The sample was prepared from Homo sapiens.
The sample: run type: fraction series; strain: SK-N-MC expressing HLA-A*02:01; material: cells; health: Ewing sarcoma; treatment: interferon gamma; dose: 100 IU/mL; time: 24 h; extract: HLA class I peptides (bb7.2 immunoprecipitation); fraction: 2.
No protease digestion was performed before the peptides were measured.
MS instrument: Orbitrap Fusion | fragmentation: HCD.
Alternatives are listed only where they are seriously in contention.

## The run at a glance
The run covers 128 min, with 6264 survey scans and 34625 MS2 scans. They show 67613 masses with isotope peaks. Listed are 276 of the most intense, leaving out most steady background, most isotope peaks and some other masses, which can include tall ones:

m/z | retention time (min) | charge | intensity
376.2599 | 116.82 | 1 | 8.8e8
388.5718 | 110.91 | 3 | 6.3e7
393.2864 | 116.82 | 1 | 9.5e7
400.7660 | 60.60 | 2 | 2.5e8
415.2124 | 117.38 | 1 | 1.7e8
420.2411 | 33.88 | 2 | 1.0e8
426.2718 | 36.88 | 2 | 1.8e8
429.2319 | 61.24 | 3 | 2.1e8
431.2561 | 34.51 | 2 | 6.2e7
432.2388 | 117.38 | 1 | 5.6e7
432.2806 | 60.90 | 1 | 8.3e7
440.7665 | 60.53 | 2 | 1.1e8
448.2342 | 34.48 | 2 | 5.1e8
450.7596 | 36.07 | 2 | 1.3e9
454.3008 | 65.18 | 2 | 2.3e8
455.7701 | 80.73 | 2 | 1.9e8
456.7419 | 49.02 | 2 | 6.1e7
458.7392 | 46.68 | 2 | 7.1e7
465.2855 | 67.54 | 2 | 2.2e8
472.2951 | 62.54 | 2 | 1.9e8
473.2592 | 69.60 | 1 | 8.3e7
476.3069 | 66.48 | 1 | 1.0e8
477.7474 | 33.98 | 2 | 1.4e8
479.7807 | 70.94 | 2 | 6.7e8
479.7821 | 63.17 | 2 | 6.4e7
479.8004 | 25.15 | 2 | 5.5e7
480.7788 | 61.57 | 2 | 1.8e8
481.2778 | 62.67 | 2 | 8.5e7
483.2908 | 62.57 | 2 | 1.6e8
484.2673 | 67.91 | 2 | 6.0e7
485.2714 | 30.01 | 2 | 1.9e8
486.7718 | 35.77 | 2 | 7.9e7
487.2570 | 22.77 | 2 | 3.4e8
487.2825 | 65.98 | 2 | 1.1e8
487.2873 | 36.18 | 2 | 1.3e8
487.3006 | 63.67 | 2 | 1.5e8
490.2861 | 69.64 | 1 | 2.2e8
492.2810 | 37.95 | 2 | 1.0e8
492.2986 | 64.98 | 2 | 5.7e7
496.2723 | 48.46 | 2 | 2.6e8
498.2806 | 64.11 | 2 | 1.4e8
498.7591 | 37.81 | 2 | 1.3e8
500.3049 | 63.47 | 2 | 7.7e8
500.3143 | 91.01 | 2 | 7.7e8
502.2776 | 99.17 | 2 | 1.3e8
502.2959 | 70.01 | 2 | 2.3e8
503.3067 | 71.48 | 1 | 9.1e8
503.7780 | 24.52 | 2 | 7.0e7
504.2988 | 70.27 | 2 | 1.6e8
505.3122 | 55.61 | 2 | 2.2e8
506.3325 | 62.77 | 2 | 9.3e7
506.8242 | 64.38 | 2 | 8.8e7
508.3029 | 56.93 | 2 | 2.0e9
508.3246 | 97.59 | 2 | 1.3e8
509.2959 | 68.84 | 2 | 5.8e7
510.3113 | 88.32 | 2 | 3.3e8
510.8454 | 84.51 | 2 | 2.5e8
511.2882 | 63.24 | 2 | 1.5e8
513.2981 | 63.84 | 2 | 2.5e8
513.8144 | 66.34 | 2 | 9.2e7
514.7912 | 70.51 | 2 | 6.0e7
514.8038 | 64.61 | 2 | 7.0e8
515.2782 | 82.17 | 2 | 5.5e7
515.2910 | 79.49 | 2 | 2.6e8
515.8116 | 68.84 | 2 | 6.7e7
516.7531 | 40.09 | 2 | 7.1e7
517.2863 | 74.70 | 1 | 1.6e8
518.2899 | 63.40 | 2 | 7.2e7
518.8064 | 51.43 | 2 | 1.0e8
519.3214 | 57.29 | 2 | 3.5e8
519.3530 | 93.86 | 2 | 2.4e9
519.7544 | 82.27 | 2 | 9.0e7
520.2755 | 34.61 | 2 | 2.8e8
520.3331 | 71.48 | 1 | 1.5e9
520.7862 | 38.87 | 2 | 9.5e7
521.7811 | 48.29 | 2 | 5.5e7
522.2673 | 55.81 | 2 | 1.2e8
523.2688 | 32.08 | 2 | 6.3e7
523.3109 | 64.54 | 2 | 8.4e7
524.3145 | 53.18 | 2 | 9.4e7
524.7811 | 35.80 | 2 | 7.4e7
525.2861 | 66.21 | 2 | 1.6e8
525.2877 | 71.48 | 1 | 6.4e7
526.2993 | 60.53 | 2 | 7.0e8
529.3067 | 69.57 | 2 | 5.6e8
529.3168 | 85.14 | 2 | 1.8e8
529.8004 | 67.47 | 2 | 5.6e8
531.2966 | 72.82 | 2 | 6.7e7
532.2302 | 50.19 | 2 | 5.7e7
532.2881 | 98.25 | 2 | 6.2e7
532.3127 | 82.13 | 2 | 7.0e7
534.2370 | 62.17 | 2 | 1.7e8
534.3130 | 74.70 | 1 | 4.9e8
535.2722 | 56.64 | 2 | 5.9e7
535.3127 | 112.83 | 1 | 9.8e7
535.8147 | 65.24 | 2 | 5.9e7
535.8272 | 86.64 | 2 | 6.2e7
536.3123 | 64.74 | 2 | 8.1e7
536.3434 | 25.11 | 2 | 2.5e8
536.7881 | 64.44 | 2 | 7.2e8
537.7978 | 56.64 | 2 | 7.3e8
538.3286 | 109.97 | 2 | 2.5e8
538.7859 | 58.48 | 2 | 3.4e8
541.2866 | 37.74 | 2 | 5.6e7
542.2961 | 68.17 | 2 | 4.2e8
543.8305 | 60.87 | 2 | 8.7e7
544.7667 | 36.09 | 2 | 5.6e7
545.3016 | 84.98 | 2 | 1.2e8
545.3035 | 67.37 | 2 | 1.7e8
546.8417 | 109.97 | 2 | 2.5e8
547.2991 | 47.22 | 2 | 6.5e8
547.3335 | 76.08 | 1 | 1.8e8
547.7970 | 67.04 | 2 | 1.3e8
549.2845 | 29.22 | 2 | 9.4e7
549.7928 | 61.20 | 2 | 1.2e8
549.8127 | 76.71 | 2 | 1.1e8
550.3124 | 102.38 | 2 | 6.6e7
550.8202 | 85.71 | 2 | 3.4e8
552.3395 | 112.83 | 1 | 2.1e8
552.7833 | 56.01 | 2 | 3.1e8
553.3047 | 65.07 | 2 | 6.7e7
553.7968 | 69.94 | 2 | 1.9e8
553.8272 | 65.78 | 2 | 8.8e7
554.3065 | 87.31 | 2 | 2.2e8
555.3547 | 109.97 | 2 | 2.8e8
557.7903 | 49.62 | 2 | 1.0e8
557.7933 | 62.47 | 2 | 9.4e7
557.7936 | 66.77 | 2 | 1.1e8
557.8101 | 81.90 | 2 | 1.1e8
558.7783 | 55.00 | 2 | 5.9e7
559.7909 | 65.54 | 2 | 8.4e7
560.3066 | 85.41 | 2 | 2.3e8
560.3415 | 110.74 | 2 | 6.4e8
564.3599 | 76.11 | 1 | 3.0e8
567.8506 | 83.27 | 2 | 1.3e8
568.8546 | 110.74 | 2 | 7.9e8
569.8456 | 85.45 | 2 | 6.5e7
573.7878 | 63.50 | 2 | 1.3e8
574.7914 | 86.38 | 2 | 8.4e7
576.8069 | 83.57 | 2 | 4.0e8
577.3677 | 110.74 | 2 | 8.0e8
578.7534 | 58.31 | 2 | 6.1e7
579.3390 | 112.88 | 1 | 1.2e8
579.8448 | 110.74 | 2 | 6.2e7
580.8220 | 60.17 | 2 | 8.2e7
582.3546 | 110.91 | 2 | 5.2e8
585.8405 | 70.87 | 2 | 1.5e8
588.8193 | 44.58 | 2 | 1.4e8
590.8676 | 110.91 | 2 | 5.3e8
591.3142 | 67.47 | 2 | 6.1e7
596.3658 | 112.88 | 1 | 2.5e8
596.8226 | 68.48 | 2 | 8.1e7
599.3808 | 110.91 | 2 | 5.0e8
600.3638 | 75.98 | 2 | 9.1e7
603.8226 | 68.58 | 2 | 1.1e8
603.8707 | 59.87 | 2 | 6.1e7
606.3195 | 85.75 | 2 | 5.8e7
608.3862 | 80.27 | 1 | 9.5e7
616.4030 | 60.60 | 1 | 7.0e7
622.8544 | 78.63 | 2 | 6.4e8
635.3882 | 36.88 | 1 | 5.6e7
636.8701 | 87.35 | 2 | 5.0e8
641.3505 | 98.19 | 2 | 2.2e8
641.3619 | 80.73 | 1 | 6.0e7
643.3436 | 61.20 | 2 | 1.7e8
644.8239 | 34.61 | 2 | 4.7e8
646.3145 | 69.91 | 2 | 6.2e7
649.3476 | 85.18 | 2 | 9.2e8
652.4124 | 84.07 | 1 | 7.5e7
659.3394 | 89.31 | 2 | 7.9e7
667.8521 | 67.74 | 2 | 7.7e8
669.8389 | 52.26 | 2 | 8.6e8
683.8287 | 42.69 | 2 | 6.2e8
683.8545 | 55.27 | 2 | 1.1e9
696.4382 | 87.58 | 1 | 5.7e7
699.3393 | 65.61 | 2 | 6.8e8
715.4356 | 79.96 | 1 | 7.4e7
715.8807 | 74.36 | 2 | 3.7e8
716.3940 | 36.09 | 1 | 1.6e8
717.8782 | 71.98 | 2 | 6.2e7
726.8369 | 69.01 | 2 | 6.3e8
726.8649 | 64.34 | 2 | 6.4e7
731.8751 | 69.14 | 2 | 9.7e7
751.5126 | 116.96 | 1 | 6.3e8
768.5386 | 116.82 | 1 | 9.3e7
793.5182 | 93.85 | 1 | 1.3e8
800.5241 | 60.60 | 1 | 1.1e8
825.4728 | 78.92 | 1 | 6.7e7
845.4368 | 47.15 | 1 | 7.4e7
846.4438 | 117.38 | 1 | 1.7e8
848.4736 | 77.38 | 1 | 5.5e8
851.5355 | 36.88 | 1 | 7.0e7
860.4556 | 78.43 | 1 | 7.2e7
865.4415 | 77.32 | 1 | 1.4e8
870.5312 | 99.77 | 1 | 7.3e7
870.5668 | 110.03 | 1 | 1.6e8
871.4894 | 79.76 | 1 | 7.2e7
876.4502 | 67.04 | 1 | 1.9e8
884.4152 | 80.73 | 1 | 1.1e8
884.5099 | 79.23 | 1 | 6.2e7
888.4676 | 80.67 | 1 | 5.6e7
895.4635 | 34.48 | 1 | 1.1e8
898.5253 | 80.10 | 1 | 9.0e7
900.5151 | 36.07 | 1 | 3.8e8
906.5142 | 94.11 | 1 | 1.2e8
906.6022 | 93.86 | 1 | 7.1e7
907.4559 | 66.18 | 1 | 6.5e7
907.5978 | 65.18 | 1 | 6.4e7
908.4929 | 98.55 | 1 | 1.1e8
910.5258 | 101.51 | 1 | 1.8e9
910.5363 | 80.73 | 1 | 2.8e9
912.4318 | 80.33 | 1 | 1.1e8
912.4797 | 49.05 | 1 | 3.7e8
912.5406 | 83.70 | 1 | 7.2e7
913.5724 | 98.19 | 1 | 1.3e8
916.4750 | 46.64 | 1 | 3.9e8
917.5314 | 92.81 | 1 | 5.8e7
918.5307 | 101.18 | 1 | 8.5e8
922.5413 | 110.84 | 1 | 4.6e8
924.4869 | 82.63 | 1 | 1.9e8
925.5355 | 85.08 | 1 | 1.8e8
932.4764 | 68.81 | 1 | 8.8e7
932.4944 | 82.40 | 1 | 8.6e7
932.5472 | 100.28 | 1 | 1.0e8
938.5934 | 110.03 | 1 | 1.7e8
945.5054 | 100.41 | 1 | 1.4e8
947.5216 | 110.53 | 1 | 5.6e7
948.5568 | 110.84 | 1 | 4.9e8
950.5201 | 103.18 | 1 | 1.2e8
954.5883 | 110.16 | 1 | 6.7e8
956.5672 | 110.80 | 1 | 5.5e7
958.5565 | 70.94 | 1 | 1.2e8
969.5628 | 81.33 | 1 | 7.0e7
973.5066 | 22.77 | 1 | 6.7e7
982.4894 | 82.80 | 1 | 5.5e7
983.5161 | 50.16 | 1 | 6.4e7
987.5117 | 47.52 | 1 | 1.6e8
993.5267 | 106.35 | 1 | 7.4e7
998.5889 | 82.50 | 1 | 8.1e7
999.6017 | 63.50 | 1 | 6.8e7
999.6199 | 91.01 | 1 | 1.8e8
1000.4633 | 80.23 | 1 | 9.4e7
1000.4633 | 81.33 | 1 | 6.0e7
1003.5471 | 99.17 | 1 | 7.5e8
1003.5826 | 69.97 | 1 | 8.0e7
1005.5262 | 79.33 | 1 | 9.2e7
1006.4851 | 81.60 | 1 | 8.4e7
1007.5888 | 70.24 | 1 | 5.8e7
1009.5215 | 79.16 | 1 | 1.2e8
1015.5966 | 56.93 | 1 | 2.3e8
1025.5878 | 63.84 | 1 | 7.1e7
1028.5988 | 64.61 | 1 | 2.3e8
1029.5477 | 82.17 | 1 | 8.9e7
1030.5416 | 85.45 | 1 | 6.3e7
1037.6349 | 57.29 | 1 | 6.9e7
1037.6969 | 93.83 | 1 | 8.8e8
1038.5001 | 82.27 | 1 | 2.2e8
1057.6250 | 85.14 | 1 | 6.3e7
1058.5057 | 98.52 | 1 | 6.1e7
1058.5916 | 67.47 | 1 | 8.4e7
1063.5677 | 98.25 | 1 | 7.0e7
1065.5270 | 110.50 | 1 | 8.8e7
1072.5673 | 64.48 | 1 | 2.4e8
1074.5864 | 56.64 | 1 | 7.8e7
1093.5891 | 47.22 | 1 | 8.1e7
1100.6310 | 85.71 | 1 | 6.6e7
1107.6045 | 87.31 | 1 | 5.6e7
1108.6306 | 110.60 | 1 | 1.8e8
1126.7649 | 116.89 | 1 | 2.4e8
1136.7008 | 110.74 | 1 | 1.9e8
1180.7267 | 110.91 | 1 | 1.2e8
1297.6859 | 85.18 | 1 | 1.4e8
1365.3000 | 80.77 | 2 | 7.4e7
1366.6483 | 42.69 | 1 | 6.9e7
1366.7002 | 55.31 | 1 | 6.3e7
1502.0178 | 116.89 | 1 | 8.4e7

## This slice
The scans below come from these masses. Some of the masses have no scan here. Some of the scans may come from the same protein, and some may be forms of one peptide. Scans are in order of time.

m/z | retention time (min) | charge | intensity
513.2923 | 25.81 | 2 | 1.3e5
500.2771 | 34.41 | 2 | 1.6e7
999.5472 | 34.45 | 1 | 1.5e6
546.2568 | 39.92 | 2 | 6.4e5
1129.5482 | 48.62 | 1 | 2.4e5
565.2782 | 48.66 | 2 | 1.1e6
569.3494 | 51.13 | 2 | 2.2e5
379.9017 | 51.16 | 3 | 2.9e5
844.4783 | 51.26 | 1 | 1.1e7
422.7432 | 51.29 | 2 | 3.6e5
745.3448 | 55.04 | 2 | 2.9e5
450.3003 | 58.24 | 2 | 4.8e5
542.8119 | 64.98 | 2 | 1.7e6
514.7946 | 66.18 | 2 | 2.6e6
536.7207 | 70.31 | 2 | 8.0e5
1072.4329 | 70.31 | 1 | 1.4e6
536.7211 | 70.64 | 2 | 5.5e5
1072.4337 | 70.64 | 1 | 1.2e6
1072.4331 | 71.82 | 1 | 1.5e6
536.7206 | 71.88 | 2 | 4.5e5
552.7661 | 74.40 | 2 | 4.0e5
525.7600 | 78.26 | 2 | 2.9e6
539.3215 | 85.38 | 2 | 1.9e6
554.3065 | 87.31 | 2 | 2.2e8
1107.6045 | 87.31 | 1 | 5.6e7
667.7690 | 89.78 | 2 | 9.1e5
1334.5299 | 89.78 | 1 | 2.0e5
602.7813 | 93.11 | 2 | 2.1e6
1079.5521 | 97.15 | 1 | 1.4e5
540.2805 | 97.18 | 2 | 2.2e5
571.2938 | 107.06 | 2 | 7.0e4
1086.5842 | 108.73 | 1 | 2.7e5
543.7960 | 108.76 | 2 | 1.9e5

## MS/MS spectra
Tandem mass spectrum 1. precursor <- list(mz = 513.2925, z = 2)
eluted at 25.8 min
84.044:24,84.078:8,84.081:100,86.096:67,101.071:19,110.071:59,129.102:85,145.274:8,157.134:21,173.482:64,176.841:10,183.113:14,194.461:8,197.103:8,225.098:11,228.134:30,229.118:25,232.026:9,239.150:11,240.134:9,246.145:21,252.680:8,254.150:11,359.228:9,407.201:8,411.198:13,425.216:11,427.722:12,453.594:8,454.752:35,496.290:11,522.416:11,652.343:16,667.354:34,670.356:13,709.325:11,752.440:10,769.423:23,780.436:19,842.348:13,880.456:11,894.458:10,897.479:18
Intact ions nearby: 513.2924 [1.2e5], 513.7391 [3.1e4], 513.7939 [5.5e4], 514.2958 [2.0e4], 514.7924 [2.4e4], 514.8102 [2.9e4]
Top candidate: KQVSSHIQV
P(correct): 99%
From: Transcriptional enhancer factor TEF-4 (TEAD2, Q15562) (or a close relative)
What each peak is:
* 84.08 = imm K-NH3
* 86.10 = imm L/I
* 110.07 = imm H
* 454.75 = b8++
* 667.35 = b6
* 228.13 = y2-H2O
* 229.12 = y2-NH3
* 84.04 = imm Q-NH3
* 769.42 = y7
* 246.15 = y2
* 101.07 = imm Q
* 780.44 = b7
* 897.48 = y8
* 652.34 = y6-H2O
* 670.36 = y6
* 411.20 = internal VSSH
* 239.15 = b2-H2O
* 496.29 = y4
* 225.10 = internal SH
* 880.46 = y8-NH3
* 425.22 = internal SSHI
* 752.44 = a7
* 240.13 = b2-NH3
* 359.23 = y3
* 197.10 = internal SH-CO

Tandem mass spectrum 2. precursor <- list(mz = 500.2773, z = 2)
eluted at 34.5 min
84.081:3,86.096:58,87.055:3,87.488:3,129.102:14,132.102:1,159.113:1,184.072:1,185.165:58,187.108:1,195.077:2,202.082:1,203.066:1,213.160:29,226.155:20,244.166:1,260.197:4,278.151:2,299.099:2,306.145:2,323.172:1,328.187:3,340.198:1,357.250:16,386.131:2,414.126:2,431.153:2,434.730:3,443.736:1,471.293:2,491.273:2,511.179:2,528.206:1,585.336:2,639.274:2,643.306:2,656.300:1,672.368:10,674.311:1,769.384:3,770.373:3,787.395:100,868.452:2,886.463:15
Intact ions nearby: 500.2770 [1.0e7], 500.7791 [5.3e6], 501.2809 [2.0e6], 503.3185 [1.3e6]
Top candidate: LVDSNNPKI
P(correct): 99%
From: DNA-directed RNA polymerase II subunit RPB1 (POLR2A, P24928)
What each peak is:
* 787.40 = y7
* 185.17 = a2
* 86.10 = imm L/I
* 213.16 = b2
* 226.16 = internal PK
* 357.25 = y3
* 886.46 = y8
* 672.37 = y6
* 260.20 = y2
* 84.08 = imm K-NH3
* 328.19 = b3
* 434.73 = b8++
* 769.38 = y7-H2O
* 770.37 = y7-NH3
* 87.06 = imm N
* 431.15 = internal DSNN
* 471.29 = y4
* 491.27 = precursor-H2O++
* 585.34 = y5
* 868.45 = b8
* 643.31 = b6
* 340.20 = internal NPK
* 132.10 = y1
* 443.74 = y8++
* 202.08 = internal SN
* 203.07 = internal DS
* 184.07 = internal SN-H2O

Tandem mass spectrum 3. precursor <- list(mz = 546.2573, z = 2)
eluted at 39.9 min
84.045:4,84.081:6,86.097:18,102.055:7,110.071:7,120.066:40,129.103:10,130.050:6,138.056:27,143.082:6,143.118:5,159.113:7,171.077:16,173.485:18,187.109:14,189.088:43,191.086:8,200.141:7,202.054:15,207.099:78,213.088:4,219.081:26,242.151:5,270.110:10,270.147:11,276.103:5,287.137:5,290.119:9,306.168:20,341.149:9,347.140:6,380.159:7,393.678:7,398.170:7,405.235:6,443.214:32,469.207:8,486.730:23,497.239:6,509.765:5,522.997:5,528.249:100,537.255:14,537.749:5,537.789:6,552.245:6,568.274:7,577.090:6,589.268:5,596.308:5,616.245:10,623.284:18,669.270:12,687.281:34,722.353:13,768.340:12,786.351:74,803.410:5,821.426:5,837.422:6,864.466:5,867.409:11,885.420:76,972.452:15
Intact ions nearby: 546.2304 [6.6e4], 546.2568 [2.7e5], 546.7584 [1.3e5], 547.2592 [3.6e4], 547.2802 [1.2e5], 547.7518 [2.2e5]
Top candidate: AM(ox)AGPDGAVVST
P(correct): 99%
From: POU domain, class 4, transcription factor 2 (POU4F2, Q12837)
What each peak is:
* 207.10 = y2
* 885.42 = b10
* 786.35 = b9
* 189.09 = y2-H2O
* 120.07 = y1
* 687.28 = b8
* 219.08 = b2
* 306.17 = y3
* 623.28 = b8-CH4SO
* 972.45 = b11
* 537.26 = precursor-H2O++
* 187.11 = internal VS
* 722.35 = b9-CH4SO
* 768.34 = b9-H2O
* 669.27 = b8-H2O
* 867.41 = b10-H2O
* 270.11 = internal GPD
* 616.25 = b7
* 341.15 = internal AGPD
* 290.12 = b3
* 191.09 = a2
* 159.11 = internal VS-CO
* 102.06 = y1-H2O
* 405.24 = y4
* 347.14 = b4
* 552.25 = b7-CH4SO
* 537.75 = precursor-NH3++
* 276.10 = internal M(ox)AG
* 821.43 = b10-CH4SO
* 213.09 = internal PD

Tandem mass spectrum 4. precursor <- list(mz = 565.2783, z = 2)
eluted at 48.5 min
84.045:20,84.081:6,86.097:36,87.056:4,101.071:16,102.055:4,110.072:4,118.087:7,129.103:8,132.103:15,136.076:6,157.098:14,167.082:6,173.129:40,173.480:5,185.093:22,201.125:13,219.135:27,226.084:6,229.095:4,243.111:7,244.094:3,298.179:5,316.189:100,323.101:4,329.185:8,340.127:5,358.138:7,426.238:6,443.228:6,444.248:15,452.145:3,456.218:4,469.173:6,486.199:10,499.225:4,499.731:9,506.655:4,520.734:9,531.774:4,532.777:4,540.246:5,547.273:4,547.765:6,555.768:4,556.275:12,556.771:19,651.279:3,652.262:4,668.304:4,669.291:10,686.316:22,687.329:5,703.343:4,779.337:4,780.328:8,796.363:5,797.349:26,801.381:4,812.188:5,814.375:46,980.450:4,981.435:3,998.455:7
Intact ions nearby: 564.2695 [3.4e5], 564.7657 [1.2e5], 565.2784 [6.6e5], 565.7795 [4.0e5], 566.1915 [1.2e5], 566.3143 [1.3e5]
Top candidate: SLQNNEQPSL
P(correct): 99%
From: F-box only protein 7 (FBXO7, Q9Y3I1)
What each peak is:
* 316.19 = y3
* 814.38 = b7
* 173.13 = a2
* 86.10 = imm L/I
* 219.14 = y2
* 797.35 = b7-NH3
* 686.32 = b6
* 185.09 = internal PS
* 84.05 = imm E-H2O
* 556.77 = precursor-NH3++
* 101.07 = imm Q
* 444.25 = y4
* 132.10 = y1
* 157.10 = internal PS-CO
* 201.13 = b2
* 556.28 = precursor-H2O++
* 486.20 = internal QNNE
* 669.29 = b6-NH3
* 329.19 = b3
* 243.11 = internal QN
* 998.46 = b9
* 358.14 = internal NNE
* 226.08 = internal NE-H2O
* 426.24 = y4-H2O
* 443.23 = b4
* 167.08 = internal PS-H2O
* 340.13 = internal NNE-H2O
* 687.33 = y6
* 796.36 = b7-H2O
* 298.18 = y3-H2O
* 540.25 = b5-NH3
* 668.30 = b6-H2O
* 87.06 = imm N
* 102.06 = imm E
* 229.10 = internal NN
* 801.38 = y7
* 980.45 = b9-H2O
* 981.44 = b9-NH3
* 244.09 = internal NE

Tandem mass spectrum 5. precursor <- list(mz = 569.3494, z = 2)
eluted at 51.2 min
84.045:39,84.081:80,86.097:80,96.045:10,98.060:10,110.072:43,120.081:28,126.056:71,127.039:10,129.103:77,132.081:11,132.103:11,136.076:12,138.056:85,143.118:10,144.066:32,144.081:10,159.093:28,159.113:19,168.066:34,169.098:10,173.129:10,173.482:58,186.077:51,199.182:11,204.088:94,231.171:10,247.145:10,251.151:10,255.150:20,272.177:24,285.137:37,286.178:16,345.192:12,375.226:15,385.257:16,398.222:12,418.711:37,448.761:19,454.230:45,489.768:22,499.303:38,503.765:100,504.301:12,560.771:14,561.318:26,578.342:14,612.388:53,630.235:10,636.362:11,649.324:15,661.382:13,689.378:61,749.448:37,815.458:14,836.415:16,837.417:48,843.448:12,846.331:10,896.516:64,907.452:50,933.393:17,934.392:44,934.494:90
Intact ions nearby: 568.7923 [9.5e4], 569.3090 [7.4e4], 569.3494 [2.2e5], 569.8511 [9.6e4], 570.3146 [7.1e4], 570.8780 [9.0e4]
Top candidate: KIFHINPRL
P(correct): 99%
From: DNA-directed RNA polymerase II subunit RPB1 (POLR2A, P24928)
What each peak is:
* 84.08 = imm K-NH3
* 86.10 = imm L/I
* 896.52 = y7
* 612.39 = y5
* 110.07 = imm H
* 499.30 = y4
* 749.45 = y6
* 120.08 = imm F
* 255.15 = b4-NH3++
* 448.76 = y7++
* 385.26 = y3
* 375.23 = y6++
* 398.22 = internal IFH
* 132.10 = y1
Probably mixed in: RIYAGQM(ox)AVL (2+), giving y2 231.17, b5 561.32, b6 689.38, b7 836.42, b8 907.45

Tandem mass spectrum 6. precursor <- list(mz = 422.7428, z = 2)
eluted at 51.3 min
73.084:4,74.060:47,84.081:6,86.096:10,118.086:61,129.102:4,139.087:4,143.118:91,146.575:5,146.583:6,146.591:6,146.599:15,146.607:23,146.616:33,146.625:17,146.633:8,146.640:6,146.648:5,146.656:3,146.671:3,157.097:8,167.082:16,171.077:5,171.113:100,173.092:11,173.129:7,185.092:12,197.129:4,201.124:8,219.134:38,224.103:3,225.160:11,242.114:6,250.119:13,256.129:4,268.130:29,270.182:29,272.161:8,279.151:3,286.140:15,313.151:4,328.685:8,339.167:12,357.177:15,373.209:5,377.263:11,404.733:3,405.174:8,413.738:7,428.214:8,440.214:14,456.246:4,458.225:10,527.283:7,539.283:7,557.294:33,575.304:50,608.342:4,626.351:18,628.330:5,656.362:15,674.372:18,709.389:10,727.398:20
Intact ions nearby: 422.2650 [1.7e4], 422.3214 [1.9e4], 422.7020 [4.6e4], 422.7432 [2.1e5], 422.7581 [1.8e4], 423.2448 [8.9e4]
Top candidate: AVVPSTATV
P(correct): 98%
From: Calsyntenin-1 (CLSTN1, O94985)
What each peak is:
* 171.11 = b2
* 143.12 = a2
* 118.09 = y1
* 575.30 = y6
* 74.06 = imm T
* 219.13 = y2
* 557.29 = y6-H2O
* 270.18 = b3
* 268.13 = internal PST-H2O
* 727.40 = b8
* 674.37 = y7
* 626.35 = b7
* 167.08 = internal PS-H2O
* 656.36 = y7-H2O
* 286.14 = internal PST
* 357.18 = internal PSTA
* 185.09 = internal PS
* 173.09 = internal TA
* 709.39 = b8-H2O
* 458.23 = internal PSTAT
* 201.12 = y2-H2O
* 157.10 = internal PS-CO
* 272.16 = y3-H2O
* 413.74 = precursor-H2O++
* 373.21 = y4-H2O
* 608.34 = b7-H2O
* 197.13 = internal VP

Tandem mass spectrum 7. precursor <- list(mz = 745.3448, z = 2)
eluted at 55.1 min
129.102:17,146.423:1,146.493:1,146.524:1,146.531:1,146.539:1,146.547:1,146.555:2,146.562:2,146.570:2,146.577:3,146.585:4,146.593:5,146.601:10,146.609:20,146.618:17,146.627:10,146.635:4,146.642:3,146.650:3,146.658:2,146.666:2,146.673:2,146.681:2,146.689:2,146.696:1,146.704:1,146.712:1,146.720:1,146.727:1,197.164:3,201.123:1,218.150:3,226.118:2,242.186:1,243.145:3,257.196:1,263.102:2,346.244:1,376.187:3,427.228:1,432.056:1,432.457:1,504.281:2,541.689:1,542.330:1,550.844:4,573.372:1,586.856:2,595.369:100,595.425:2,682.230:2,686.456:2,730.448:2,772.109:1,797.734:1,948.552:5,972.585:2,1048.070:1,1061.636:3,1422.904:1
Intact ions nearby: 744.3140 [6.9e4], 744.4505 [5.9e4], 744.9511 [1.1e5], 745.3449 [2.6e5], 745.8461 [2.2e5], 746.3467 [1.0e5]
Top candidate: no peptide assigned

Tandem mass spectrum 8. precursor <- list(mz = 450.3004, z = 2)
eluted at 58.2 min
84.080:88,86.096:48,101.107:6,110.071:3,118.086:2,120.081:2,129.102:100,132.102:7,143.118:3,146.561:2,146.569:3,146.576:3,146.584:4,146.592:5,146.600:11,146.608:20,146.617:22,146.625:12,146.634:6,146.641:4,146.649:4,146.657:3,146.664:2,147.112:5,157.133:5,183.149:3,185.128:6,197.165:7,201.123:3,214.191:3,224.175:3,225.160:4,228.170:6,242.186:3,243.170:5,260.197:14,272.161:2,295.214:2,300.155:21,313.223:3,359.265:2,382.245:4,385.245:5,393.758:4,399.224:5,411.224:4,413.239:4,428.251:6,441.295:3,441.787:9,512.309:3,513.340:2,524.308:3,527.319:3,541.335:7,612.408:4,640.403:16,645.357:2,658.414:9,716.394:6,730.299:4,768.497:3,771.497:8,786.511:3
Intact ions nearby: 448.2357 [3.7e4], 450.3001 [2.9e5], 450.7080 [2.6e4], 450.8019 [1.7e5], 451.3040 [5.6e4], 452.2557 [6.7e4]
Top candidate: KLADIVKI
P(correct): 99%
From: DNA-directed RNA polymerase II subunit RPB1 (POLR2A, P24928)
What each peak is:
* 84.08 = imm K-NH3
* 86.10 = imm L/I
* 300.16 = internal LAD
* 640.40 = b6
* 260.20 = y2
* 658.41 = y6
* 441.79 = precursor-NH3++
* 771.50 = y7
* 541.34 = b5
* 132.10 = y1
* 428.25 = b4
* 101.11 = a1
* 399.22 = internal ADIV
* 243.17 = y2-NH3
* 411.22 = b4-NH3
* 612.41 = a6
* 225.16 = b2-NH3
* 413.24 = internal LADI
* 214.19 = a2
* 524.31 = b5-NH3
* 313.22 = b3
* 224.18 = b2-H2O
* 768.50 = b7
* 242.19 = b2
* 441.30 = precursor-H2O++
* 513.34 = a5
* 359.27 = y3
* 295.21 = b3-H2O

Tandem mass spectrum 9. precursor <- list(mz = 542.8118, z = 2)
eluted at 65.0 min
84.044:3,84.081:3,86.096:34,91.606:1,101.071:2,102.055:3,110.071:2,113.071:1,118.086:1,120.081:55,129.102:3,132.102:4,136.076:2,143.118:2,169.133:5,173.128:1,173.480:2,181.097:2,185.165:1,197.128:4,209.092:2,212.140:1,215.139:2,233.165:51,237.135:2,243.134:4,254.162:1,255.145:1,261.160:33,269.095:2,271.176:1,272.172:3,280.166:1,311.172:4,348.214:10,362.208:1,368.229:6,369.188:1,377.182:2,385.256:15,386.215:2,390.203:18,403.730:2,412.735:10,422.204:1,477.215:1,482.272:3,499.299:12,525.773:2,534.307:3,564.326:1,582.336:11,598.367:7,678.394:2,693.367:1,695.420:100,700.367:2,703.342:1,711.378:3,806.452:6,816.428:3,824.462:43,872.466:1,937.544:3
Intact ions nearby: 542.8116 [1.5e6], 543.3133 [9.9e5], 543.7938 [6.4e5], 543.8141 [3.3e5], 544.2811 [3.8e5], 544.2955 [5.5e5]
Top candidate: FLEPVNPRL
P(correct): 99%
From: Bromodomain adjacent to zinc finger domain protein 2A (BAZ2A, Q9UIF9)
What each peak is:
* 695.42 = y6
* 120.08 = imm F
* 233.17 = a2
* 824.46 = y7
* 86.10 = imm L/I
* 261.16 = b2
* 390.20 = b3
* 385.26 = y3
* 499.30 = y4
* 412.74 = y7++
* 348.21 = y6++
* 598.37 = y5
* 806.45 = y7-H2O
* 368.23 = y3-NH3
* 169.13 = internal PV-CO
* 243.13 = internal LE
* 132.10 = y1
* 197.13 = internal PV
* 311.17 = internal PVN
* 482.27 = y4-NH3
* 937.54 = y8
* 84.04 = imm E-H2O
* 102.06 = imm E
* 403.73 = y7-H2O++
* 215.14 = internal LE-CO
* 678.39 = y6-NH3
* 700.37 = b6
* 564.33 = internal PVNPR
* 254.16 = internal PR
* 362.21 = a3
* 271.18 = y2-NH3

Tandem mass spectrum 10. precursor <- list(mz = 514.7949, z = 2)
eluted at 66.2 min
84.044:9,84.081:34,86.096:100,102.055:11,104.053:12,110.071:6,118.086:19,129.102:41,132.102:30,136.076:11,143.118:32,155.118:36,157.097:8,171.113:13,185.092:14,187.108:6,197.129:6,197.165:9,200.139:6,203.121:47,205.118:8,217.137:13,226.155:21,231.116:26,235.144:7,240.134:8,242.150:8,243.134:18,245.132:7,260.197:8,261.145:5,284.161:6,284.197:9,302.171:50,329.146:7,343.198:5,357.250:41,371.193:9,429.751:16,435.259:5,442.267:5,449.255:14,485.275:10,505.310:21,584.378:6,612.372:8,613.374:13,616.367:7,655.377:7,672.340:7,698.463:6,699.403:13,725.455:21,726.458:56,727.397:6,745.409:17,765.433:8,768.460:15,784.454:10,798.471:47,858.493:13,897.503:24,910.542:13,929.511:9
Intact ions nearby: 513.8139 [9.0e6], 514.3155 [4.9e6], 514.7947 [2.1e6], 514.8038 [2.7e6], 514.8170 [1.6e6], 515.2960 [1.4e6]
Top candidate: VMVDNIPKL
P(correct): 99%
From: Exocyst complex component 6B (EXOC6B, Q9Y2D4)
What each peak is:
* 86.10 = imm L/I
* 798.47 = y7
* 203.12 = a2
* 357.25 = y3
* 84.08 = imm K-NH3
* 132.10 = y1
* 231.12 = b2
* 699.40 = y6
* 104.05 = imm M
* 929.51 = y8
* 260.20 = y2
* 329.15 = internal VDN
* 672.34 = b6
* 584.38 = y5
Probably mixed in: GLIEKNIEL (2+), giving b2 171.11, y2 261.15, b3 284.20, y5 616.37, b6 655.38, y6 745.41, b7 768.46, y7 858.49, b8 897.50

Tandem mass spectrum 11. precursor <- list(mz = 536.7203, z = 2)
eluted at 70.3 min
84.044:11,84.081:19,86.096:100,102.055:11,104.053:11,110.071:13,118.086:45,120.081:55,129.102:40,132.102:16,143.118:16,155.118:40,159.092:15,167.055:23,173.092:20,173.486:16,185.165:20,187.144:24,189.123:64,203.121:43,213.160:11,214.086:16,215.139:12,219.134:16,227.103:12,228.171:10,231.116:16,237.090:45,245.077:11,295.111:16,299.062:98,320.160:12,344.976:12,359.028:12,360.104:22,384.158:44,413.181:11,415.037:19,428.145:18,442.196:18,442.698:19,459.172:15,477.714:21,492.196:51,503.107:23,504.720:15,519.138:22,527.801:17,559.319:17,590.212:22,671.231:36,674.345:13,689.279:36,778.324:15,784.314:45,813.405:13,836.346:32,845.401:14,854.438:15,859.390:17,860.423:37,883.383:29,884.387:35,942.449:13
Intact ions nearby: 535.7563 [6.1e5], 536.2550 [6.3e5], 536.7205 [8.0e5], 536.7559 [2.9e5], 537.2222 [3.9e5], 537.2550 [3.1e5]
Top candidate: VMDDEVFM(ox)A
P(correct): 99%
From: Microsomal glutathione S-transferase 1 (MGST1, P10620)
What each peak is:
* 120.08 = imm F
* 237.09 = y2
* 384.16 = y3
* 203.12 = a2
* 689.28 = b6
* 836.35 = b7
* 590.21 = b5
* 173.09 = y2-CH4SO
* 231.12 = b2
* 778.32 = y7-CH4SO
* 504.72 = precursor-CH4SO++
* 320.16 = y3-CH4SO
* 104.05 = imm M
* 84.04 = imm E-H2O
* 102.06 = imm E

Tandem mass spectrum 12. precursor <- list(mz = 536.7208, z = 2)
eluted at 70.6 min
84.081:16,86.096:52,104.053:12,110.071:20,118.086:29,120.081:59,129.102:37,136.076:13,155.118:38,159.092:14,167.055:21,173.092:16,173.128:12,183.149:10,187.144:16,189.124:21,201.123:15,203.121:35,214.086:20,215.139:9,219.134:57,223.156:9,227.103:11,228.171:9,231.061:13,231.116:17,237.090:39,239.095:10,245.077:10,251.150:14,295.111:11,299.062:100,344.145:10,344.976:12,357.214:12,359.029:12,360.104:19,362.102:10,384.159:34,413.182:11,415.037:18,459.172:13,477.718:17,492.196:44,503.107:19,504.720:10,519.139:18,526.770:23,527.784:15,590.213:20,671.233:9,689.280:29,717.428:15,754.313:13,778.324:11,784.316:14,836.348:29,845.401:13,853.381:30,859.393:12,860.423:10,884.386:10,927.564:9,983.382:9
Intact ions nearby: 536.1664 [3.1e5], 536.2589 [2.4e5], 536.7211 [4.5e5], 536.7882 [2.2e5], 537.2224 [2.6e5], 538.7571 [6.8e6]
The same precursor as scan 11 and at about the same time. Shared peaks include scan 11's b2, b5, b6, b7, y2 and y3.
Top candidate: VMDDEVFM(ox)A
P(correct): 99%
From: Microsomal glutathione S-transferase 1 (MGST1, P10620)
What each peak is:
* 120.08 = imm F
* 237.09 = y2
* 203.12 = a2
* 384.16 = y3
* 689.28 = b6
* 836.35 = b7
* 590.21 = b5
* 360.10 = internal DDE
* 231.12 = b2
* 173.09 = y2-CH4SO
* 459.17 = internal DDEV
* 104.05 = imm M
* 778.32 = y7-CH4SO
* 362.10 = internal MDD
* 504.72 = precursor-CH4SO++
* 344.15 = internal DEV
* 983.38 = b8

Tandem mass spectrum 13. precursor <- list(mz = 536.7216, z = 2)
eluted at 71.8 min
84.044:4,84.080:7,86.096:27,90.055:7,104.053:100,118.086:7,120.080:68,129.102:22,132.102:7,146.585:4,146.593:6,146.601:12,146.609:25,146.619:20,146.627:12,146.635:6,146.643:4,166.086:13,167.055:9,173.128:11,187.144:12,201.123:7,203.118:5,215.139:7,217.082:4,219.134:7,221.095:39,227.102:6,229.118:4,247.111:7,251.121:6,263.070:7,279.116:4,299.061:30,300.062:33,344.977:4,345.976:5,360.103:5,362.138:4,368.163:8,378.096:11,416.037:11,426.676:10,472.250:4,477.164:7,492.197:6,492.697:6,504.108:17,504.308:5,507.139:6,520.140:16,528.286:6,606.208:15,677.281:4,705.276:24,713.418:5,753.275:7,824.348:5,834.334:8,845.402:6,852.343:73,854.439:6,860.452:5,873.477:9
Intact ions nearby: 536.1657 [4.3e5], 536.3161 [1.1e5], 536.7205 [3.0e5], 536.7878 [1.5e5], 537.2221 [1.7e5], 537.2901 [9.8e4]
Top candidate: VM(ox)DDEVFMA
P(correct): 99%
From: Microsomal glutathione S-transferase 1 (MGST1, P10620)
What each peak is:
* 104.05 = imm M
* 852.34 = b7
* 120.08 = imm F
* 221.10 = y2
* 705.28 = b6
* 606.21 = b5
* 378.10 = internal M(ox)DD
* 834.33 = b7-H2O
* 368.16 = y3
* 263.07 = internal M(ox)D
* 247.11 = b2
* 477.16 = b4
* 90.06 = y1
* 201.12 = internal EV-CO
* 251.12 = internal FM-CO
* 507.14 = internal M(ox)DDE
* 360.10 = internal DDE
* 824.35 = a7
* 362.14 = b3
* 229.12 = internal EV
* 279.12 = internal FM
* 84.04 = imm E-H2O
* 677.28 = a6

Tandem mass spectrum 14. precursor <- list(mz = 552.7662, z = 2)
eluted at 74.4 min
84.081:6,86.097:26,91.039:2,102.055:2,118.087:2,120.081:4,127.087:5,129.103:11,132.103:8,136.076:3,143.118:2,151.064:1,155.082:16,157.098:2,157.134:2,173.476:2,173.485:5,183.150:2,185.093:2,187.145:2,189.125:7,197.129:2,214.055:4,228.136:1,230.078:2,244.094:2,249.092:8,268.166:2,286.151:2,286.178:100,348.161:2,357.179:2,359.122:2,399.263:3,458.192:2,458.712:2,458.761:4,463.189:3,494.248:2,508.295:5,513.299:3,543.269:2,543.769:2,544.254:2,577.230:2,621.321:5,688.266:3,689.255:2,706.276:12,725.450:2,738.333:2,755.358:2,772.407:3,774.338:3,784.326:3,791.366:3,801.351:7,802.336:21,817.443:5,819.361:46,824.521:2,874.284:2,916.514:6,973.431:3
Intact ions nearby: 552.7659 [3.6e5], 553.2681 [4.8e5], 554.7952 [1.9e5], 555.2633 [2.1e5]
Top candidate: TM(ox)VDNELPGL
P(correct): 99%
From: DNA-directed RNA polymerase II subunit RPB1 (POLR2A, P24928)
What each peak is:
* 286.18 = y3
* 819.36 = b7
* 86.10 = imm L/I
* 802.34 = b7-NH3
* 155.08 = internal PG
* 706.28 = b6
* 132.10 = y1
* 249.09 = b2
* 801.35 = b7-H2O
* 189.13 = y2
* 127.09 = internal PG-CO
* 791.37 = a7
* 973.43 = b9
* 463.19 = b4
* 688.27 = b6-H2O
* 399.26 = y4
* 543.77 = precursor-H2O++
* 689.26 = b6-NH3
* 544.25 = precursor-NH3++
* 348.16 = b3
* 244.09 = internal NE
* 359.12 = internal DNE
* 102.06 = imm E
* 577.23 = b5
* 185.09 = b2-CH4SO
* 230.08 = internal DN
* 357.18 = internal NEL
* 268.17 = y3-H2O
* 458.19 = internal VDNE
* 755.36 = b7-CH4SO

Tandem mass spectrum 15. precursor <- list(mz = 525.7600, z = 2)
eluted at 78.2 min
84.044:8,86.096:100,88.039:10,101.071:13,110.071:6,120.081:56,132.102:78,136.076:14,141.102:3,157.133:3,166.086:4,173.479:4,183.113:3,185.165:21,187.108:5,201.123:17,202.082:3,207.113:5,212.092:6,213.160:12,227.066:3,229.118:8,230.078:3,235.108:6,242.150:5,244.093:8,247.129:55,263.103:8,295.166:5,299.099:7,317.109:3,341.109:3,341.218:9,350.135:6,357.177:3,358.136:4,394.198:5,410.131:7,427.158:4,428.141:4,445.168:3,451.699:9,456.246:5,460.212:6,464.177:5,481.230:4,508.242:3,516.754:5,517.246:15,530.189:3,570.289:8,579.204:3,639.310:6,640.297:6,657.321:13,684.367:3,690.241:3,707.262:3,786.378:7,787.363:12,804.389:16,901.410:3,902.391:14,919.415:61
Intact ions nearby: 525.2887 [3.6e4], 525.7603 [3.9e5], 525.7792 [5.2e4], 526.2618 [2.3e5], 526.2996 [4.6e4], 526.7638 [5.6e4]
Top candidate: VLQDNSFDL
P(correct): 99%
From: Bromodomain adjacent to zinc finger domain protein 2A (BAZ2A, Q9UIF9)
What each peak is:
* 86.10 = imm L/I
* 132.10 = y1
* 919.42 = b8
* 120.08 = imm F
* 247.13 = y2
* 185.17 = a2
* 804.39 = b7
* 517.25 = precursor-NH3++
* 902.39 = b8-NH3
* 101.07 = imm Q
* 657.32 = b6
* 213.16 = b2
* 787.36 = b7-NH3
* 88.04 = imm D
* 341.22 = b3
* 570.29 = b5
* 263.10 = internal FD
* 229.12 = y2-H2O
* 84.04 = imm Q-NH3
* 244.09 = internal QD
* 299.10 = internal DNS-H2O
* 786.38 = b7-H2O
* 235.11 = internal SF
* 350.14 = internal SFD
* 639.31 = b6-H2O
* 640.30 = b6-NH3
* 456.25 = b4
* 394.20 = y3
* 516.75 = precursor-H2O++
* 207.11 = internal SF-CO
* 464.18 = internal DNSF
* 242.15 = internal LQ
* 358.14 = internal QDN
* 481.23 = y4
* 357.18 = internal LQD
* 230.08 = internal DN
* 445.17 = internal QDNS
* 901.41 = b8-H2O
* 317.11 = internal DNS
* 202.08 = internal NS

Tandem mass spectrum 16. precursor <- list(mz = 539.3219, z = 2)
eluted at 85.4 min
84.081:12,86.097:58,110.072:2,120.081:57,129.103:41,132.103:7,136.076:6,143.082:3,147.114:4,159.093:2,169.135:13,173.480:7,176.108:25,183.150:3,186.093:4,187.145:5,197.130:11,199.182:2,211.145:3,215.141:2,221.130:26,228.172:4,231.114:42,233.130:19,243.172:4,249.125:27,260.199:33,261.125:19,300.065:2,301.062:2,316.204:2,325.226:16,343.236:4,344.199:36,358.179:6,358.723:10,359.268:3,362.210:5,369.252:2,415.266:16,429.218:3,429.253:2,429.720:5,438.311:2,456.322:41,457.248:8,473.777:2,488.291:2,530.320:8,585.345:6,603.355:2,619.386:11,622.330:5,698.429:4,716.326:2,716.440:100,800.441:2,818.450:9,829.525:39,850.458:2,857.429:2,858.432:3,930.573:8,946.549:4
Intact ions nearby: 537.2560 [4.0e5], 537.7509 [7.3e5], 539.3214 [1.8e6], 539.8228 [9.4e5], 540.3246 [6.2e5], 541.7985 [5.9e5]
Top candidate: FTLPYPVKI
P(correct): 99%
From: Very-long-chain (3R)-3-hydroxyacyl-CoA dehydratase 3 (HACD3, Q9P035)
What each peak is:
* 716.44 = y6
* 86.10 = imm L/I
* 120.08 = imm F
* 231.11 = b2-H2O
* 456.32 = y4
* 829.53 = y7
* 344.20 = b3-H2O
* 260.20 = y2
* 249.13 = b2
* 221.13 = a2
* 233.13 = internal PY-CO
* 261.13 = internal PY
* 325.23 = internal PVK
* 415.27 = y7++
* 169.14 = internal PV-CO
* 84.08 = imm K-NH3
* 197.13 = internal PV
* 619.39 = y5
* 358.72 = y6++
* 818.45 = b7
* 530.32 = precursor-H2O++
* 457.25 = internal PYPV
* 930.57 = y8
* 132.10 = y1
* 585.35 = internal PYPVK
* 136.08 = imm Y
* 358.18 = internal PYP
* 362.21 = b3
* 187.15 = internal TL-CO
* 622.33 = b5
* 228.17 = internal VK
* 946.55 = b8
* 243.17 = y2-NH3
* 211.15 = internal LP
* 183.15 = internal LP-CO
* 359.27 = y3
* 488.29 = internal YPVK
* 473.78 = b8++
* 800.44 = b7-H2O
* 438.31 = y4-H2O
* 215.14 = internal TL

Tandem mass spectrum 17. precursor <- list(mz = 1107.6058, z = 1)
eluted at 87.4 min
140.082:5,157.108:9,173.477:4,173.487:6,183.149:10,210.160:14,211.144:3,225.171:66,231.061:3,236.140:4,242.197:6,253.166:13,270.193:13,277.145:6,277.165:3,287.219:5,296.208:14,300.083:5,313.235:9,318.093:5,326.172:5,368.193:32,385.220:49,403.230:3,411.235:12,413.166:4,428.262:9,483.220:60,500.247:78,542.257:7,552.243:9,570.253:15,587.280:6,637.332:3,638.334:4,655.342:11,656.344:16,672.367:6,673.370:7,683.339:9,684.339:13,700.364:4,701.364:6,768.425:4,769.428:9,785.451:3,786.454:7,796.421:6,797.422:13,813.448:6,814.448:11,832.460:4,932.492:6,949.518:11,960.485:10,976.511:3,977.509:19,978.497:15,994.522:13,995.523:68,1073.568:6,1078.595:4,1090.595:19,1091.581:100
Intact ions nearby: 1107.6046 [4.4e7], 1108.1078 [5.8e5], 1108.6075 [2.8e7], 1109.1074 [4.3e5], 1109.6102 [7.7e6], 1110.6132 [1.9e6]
Top candidate: RLDDSLLYL
P(correct): 99%
From: Large ribosomal subunit protein bL19m (MRPL19, P49406)
What each peak is:
* 500.25 = b4
* 483.22 = b4-NH3
* 385.22 = b3
* 570.25 = b5-NH3
* 270.19 = b2
* 683.34 = b6-NH3
* 796.42 = b7-NH3
* 587.28 = b5
* 242.20 = a2
* 813.45 = b7
* 672.37 = a6
* 318.09 = internal DDS
* 300.08 = internal DDS-H2O
* 700.36 = b6
* 785.45 = a7
* 976.51 = b8

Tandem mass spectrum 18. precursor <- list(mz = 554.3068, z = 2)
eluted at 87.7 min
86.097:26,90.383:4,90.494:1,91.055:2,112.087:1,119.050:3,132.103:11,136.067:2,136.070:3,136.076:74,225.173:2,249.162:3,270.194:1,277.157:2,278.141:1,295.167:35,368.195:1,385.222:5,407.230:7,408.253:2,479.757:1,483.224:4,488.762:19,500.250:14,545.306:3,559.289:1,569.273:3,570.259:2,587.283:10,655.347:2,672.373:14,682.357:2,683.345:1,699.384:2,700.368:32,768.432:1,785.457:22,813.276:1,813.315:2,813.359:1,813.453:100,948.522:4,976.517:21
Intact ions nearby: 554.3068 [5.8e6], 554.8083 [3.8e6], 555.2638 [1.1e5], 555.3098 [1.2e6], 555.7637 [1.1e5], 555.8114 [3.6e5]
Same neutral mass as scan 17, at another charge and at about the same time. The peaks in common include scan 17's b2, b3, b4, b5, b6, b7 and b8.
Top candidate: RLDDSLLYL
P(correct): 99%
From: Large ribosomal subunit protein bL19m (MRPL19, P49406)
What each peak is:
* 813.45 = b7
* 136.08 = imm Y
* 295.17 = y2
* 700.37 = b6
* 86.10 = imm L/I
* 785.46 = a7
* 976.52 = b8
* 488.76 = b8++
* 500.25 = b4
* 672.37 = a6
* 132.10 = y1
* 587.28 = b5
* 407.23 = b7++
* 385.22 = b3
* 483.22 = b4-NH3
* 948.52 = a8
* 545.31 = precursor-H2O++
* 569.27 = b5-H2O
* 277.16 = y2-H2O
* 408.25 = y3
* 570.26 = b5-NH3
* 682.36 = b6-H2O
* 368.20 = b3-NH3
* 683.35 = b6-NH3
* 479.76 = b8-H2O++
* 112.09 = imm R-NH3
* 270.19 = b2
* 559.29 = a5

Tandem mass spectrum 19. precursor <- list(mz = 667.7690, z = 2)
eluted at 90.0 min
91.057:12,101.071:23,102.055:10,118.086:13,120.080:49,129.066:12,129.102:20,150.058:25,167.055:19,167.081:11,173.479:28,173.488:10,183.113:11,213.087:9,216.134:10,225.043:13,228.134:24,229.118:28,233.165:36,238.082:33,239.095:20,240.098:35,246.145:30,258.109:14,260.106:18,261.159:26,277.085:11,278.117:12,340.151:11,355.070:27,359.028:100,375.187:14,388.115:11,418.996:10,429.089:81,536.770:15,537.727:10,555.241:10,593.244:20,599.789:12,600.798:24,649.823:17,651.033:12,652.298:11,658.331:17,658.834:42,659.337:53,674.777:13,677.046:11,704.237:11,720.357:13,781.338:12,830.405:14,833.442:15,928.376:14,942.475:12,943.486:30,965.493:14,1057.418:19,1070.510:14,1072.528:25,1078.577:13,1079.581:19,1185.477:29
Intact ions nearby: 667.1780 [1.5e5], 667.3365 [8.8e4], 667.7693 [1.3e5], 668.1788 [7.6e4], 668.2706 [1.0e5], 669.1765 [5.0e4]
Top candidate: FLFDEEM(ox)EQM
P(correct): 99%
From: La-related protein 1 (LARP1, Q6PKG0)
What each peak is:
* 120.08 = imm F
* 233.17 = a2
* 1185.48 = b9
* 261.16 = b2
* 150.06 = y1
* 101.07 = imm Q
* 1057.42 = b8
* 260.11 = y2-H2O
* 928.38 = b7
* 278.12 = y2
* 781.34 = b6
* 652.30 = b5
* 102.06 = imm E

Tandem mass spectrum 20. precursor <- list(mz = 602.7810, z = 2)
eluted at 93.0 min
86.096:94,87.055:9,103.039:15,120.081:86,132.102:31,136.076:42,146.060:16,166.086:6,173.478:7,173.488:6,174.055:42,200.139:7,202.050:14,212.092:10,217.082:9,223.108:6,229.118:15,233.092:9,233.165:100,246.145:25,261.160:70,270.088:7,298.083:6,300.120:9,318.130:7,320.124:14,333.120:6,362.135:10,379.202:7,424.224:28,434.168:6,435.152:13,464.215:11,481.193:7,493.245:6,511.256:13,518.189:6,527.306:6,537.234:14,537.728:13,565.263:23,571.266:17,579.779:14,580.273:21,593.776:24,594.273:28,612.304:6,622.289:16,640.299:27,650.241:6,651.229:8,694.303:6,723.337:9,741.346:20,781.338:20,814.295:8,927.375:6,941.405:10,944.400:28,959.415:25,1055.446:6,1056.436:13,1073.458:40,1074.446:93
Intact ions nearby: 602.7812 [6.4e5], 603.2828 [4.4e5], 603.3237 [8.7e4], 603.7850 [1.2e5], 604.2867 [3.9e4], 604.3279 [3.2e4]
Top candidate: none found

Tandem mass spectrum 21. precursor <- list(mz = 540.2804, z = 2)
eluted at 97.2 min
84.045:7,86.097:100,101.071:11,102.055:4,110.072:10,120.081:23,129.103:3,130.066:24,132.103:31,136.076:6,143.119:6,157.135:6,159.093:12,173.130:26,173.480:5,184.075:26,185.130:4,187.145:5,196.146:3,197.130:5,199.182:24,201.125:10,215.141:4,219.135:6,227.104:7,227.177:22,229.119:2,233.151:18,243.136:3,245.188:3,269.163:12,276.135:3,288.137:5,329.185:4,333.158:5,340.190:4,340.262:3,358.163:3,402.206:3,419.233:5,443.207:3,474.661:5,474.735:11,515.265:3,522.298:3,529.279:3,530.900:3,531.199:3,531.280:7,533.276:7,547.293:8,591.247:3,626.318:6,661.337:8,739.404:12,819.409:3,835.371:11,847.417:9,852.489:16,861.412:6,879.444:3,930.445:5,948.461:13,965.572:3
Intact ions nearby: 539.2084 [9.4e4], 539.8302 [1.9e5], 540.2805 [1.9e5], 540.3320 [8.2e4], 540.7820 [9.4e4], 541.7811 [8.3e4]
Top candidate: TVQGFQWTL
P(correct): 99%
From: NBPF family member NBPF3 (NBPF3, Q9H094)
What each peak is:
* 86.10 = imm L/I
* 132.10 = y1
* 173.13 = a2
* 120.08 = imm F
* 233.15 = y2
* 948.46 = b8
* 159.09 = imm W
* 101.07 = imm Q
* 201.13 = b2
* 847.42 = b7
* 661.34 = b6
* 547.29 = y4
* 533.28 = b5
* 531.28 = precursor-H2O++
* 84.05 = imm Q-NH3
* 288.14 = internal WT
* 419.23 = y3
* 333.16 = internal QGF
* 215.14 = y2-H2O
* 329.19 = b3
* 529.28 = y4-H2O
* 515.27 = b5-H2O
* 879.44 = y7
* 276.14 = internal FQ
Probably mixed in: ILIIDEIHL (2+), giving b2 227.18, y2 269.16, b3 340.26, y5 626.32, y6 739.40, y7 852.49, y8 965.57

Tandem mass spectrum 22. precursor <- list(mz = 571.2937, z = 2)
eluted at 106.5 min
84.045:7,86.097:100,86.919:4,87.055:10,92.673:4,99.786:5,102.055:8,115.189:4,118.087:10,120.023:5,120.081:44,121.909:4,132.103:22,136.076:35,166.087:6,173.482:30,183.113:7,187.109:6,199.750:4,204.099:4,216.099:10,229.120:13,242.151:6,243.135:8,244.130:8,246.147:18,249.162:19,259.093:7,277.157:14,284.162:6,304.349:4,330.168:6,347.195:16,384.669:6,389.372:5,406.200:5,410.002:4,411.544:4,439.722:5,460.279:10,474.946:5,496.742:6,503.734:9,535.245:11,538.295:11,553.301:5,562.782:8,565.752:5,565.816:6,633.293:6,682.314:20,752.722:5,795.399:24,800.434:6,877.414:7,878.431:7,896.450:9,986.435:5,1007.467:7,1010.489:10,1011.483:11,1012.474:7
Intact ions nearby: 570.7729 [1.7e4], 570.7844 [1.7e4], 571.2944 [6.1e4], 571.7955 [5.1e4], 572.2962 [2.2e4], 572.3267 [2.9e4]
Top candidate: YLEEFITNI
P(correct): 99%
From: Exocyst complex component 6B (EXOC6B, Q9Y2D4)
What each peak is:
* 86.10 = imm L/I
* 120.08 = imm F
* 136.08 = imm Y
* 795.40 = b6
* 132.10 = y1
* 682.31 = b5
* 249.16 = a2
* 246.15 = y2
* 347.20 = y3
* 277.16 = b2
* 229.12 = y2-NH3
* 1011.48 = b8 iso1
* 535.25 = b4
* 1010.49 = b8
* 460.28 = y4
* 216.10 = internal TN
* 87.06 = imm N
* 896.45 = b7
* 562.78 = precursor-NH3++
* 102.06 = imm E
* 243.14 = internal LE
* 259.09 = internal EE
* 878.43 = b7-H2O
* 84.05 = imm E-H2O
* 330.17 = y3-NH3
* 406.20 = b3

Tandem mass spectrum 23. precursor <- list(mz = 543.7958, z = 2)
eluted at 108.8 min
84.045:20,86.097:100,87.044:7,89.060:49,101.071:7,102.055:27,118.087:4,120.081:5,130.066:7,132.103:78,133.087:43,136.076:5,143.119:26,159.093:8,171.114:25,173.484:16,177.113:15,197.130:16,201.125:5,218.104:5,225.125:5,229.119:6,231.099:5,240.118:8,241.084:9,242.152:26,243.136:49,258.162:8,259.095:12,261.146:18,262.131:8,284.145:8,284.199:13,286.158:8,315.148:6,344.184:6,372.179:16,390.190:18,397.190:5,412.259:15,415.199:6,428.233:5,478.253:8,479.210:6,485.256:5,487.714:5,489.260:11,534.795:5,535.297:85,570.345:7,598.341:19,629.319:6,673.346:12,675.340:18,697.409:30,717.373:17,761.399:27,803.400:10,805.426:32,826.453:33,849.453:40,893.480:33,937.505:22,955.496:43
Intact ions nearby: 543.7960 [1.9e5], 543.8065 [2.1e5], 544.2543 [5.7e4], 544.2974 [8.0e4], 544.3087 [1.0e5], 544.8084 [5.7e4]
Top candidate: AVLQWVEEL
P(correct): 99%
From: Bromodomain adjacent to zinc finger domain protein 2A (BAZ2A, Q9UIF9)
What each peak is:
* 86.10 = imm L/I
* 132.10 = y1
* 243.14 = y2-H2O
* 955.50 = b8
* 826.45 = b7
* 697.41 = b6
* 102.06 = imm E
* 242.15 = internal LQ
* 143.12 = a2
* 171.11 = b2
* 84.05 = imm E-H2O
* 598.34 = b5
* 390.19 = y3
* 675.34 = y5
* 261.15 = y2
* 372.18 = y3-H2O
* 412.26 = b4
* 284.20 = b3
* 259.10 = internal EE
* 489.26 = y4
* 803.40 = y6
* 241.08 = internal EE-H2O
* 159.09 = imm W
* 286.16 = internal WV
* 258.16 = internal WV-CO
* 570.35 = a5
* 101.07 = imm Q
* 315.15 = internal QW
* 229.12 = internal VE
* 415.20 = internal WVE
* 397.19 = internal WVE-H2O
* 534.80 = precursor-H2O++
* 428.23 = internal LQW
* 231.10 = internal EE-CO
* 201.13 = internal VE-CO

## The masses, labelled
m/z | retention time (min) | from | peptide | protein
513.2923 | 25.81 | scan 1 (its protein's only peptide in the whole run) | KQVSSHIQV | TEAD2 (or a close relative) (rests on one peptide)
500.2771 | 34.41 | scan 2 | LVDSNNPKI | POLR2A
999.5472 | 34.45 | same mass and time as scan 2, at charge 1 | LVDSNNPKI | POLR2A
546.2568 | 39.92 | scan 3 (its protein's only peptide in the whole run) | AM(ox)AGPDGAVVST | POU4F2 (rests on one peptide)
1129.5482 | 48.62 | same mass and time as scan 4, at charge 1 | SLQNNEQPSL | FBXO7
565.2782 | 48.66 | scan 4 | SLQNNEQPSL | FBXO7
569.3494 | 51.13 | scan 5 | KIFHINPRL | POLR2A
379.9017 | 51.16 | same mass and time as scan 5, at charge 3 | KIFHINPRL | POLR2A
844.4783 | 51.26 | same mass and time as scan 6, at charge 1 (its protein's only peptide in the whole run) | AVVPSTATV | CLSTN1 (rests on one peptide)
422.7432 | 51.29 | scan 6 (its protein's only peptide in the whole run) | AVVPSTATV | CLSTN1 (rests on one peptide)
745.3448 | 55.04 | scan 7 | unassigned | -
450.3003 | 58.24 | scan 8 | KLADIVKI | POLR2A
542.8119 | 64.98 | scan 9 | FLEPVNPRL | BAZ2A
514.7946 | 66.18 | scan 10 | VMVDNIPKL | EXOC6B
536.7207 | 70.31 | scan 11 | VMDDEVFM(ox)A | MGST1
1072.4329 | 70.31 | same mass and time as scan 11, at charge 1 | VMDDEVFM(ox)A | MGST1
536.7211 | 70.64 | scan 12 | VMDDEVFM(ox)A | MGST1
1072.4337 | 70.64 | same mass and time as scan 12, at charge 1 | VMDDEVFM(ox)A | MGST1
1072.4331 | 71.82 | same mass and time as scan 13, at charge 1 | VM(ox)DDEVFMA | MGST1
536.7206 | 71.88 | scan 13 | VM(ox)DDEVFMA | MGST1
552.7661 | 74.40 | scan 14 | TM(ox)VDNELPGL | POLR2A
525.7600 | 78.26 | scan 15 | VLQDNSFDL | BAZ2A
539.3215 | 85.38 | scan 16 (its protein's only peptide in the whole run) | FTLPYPVKI | HACD3 (rests on one peptide)
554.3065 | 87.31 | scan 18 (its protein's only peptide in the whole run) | RLDDSLLYL | MRPL19 (rests on one peptide)
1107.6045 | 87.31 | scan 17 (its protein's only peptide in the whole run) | RLDDSLLYL | MRPL19 (rests on one peptide)
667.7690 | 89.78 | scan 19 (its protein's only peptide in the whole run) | FLFDEEM(ox)EQM | LARP1 (rests on one peptide)
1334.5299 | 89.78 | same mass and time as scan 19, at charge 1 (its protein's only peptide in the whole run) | FLFDEEM(ox)EQM | LARP1 (rests on one peptide)
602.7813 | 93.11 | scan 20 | unassigned | -
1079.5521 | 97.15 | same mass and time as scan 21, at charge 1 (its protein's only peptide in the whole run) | TVQGFQWTL | NBPF3 (rests on one peptide)
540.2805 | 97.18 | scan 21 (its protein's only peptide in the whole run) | TVQGFQWTL | NBPF3 (rests on one peptide)
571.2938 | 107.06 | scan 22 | YLEEFITNI | EXOC6B
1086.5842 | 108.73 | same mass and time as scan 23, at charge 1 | AVLQWVEEL | BAZ2A
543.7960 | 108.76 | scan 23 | AVLQWVEEL | BAZ2A

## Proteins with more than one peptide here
- Scans 2, 5, 8 and 14: 4 peptides of DNA-directed RNA polymerase II subunit RPB1 (POLR2A, P24928). These scans cover residues 118-126, 279-286, 316-325 and 992-1000 of its 1970 residues.
- Scans 9, 15 and 23: 3 peptides of Bromodomain adjacent to zinc finger domain protein 2A (BAZ2A, Q9UIF9). These scans cover residues 378-386, 1516-1524 and 1818-1826 of its 1905 residues.
- Scans 10 and 22: 2 peptides of Exocyst complex component 6B (EXOC6B, Q9Y2D4). These scans cover residues 182-190 and 572-580 of its 811 residues.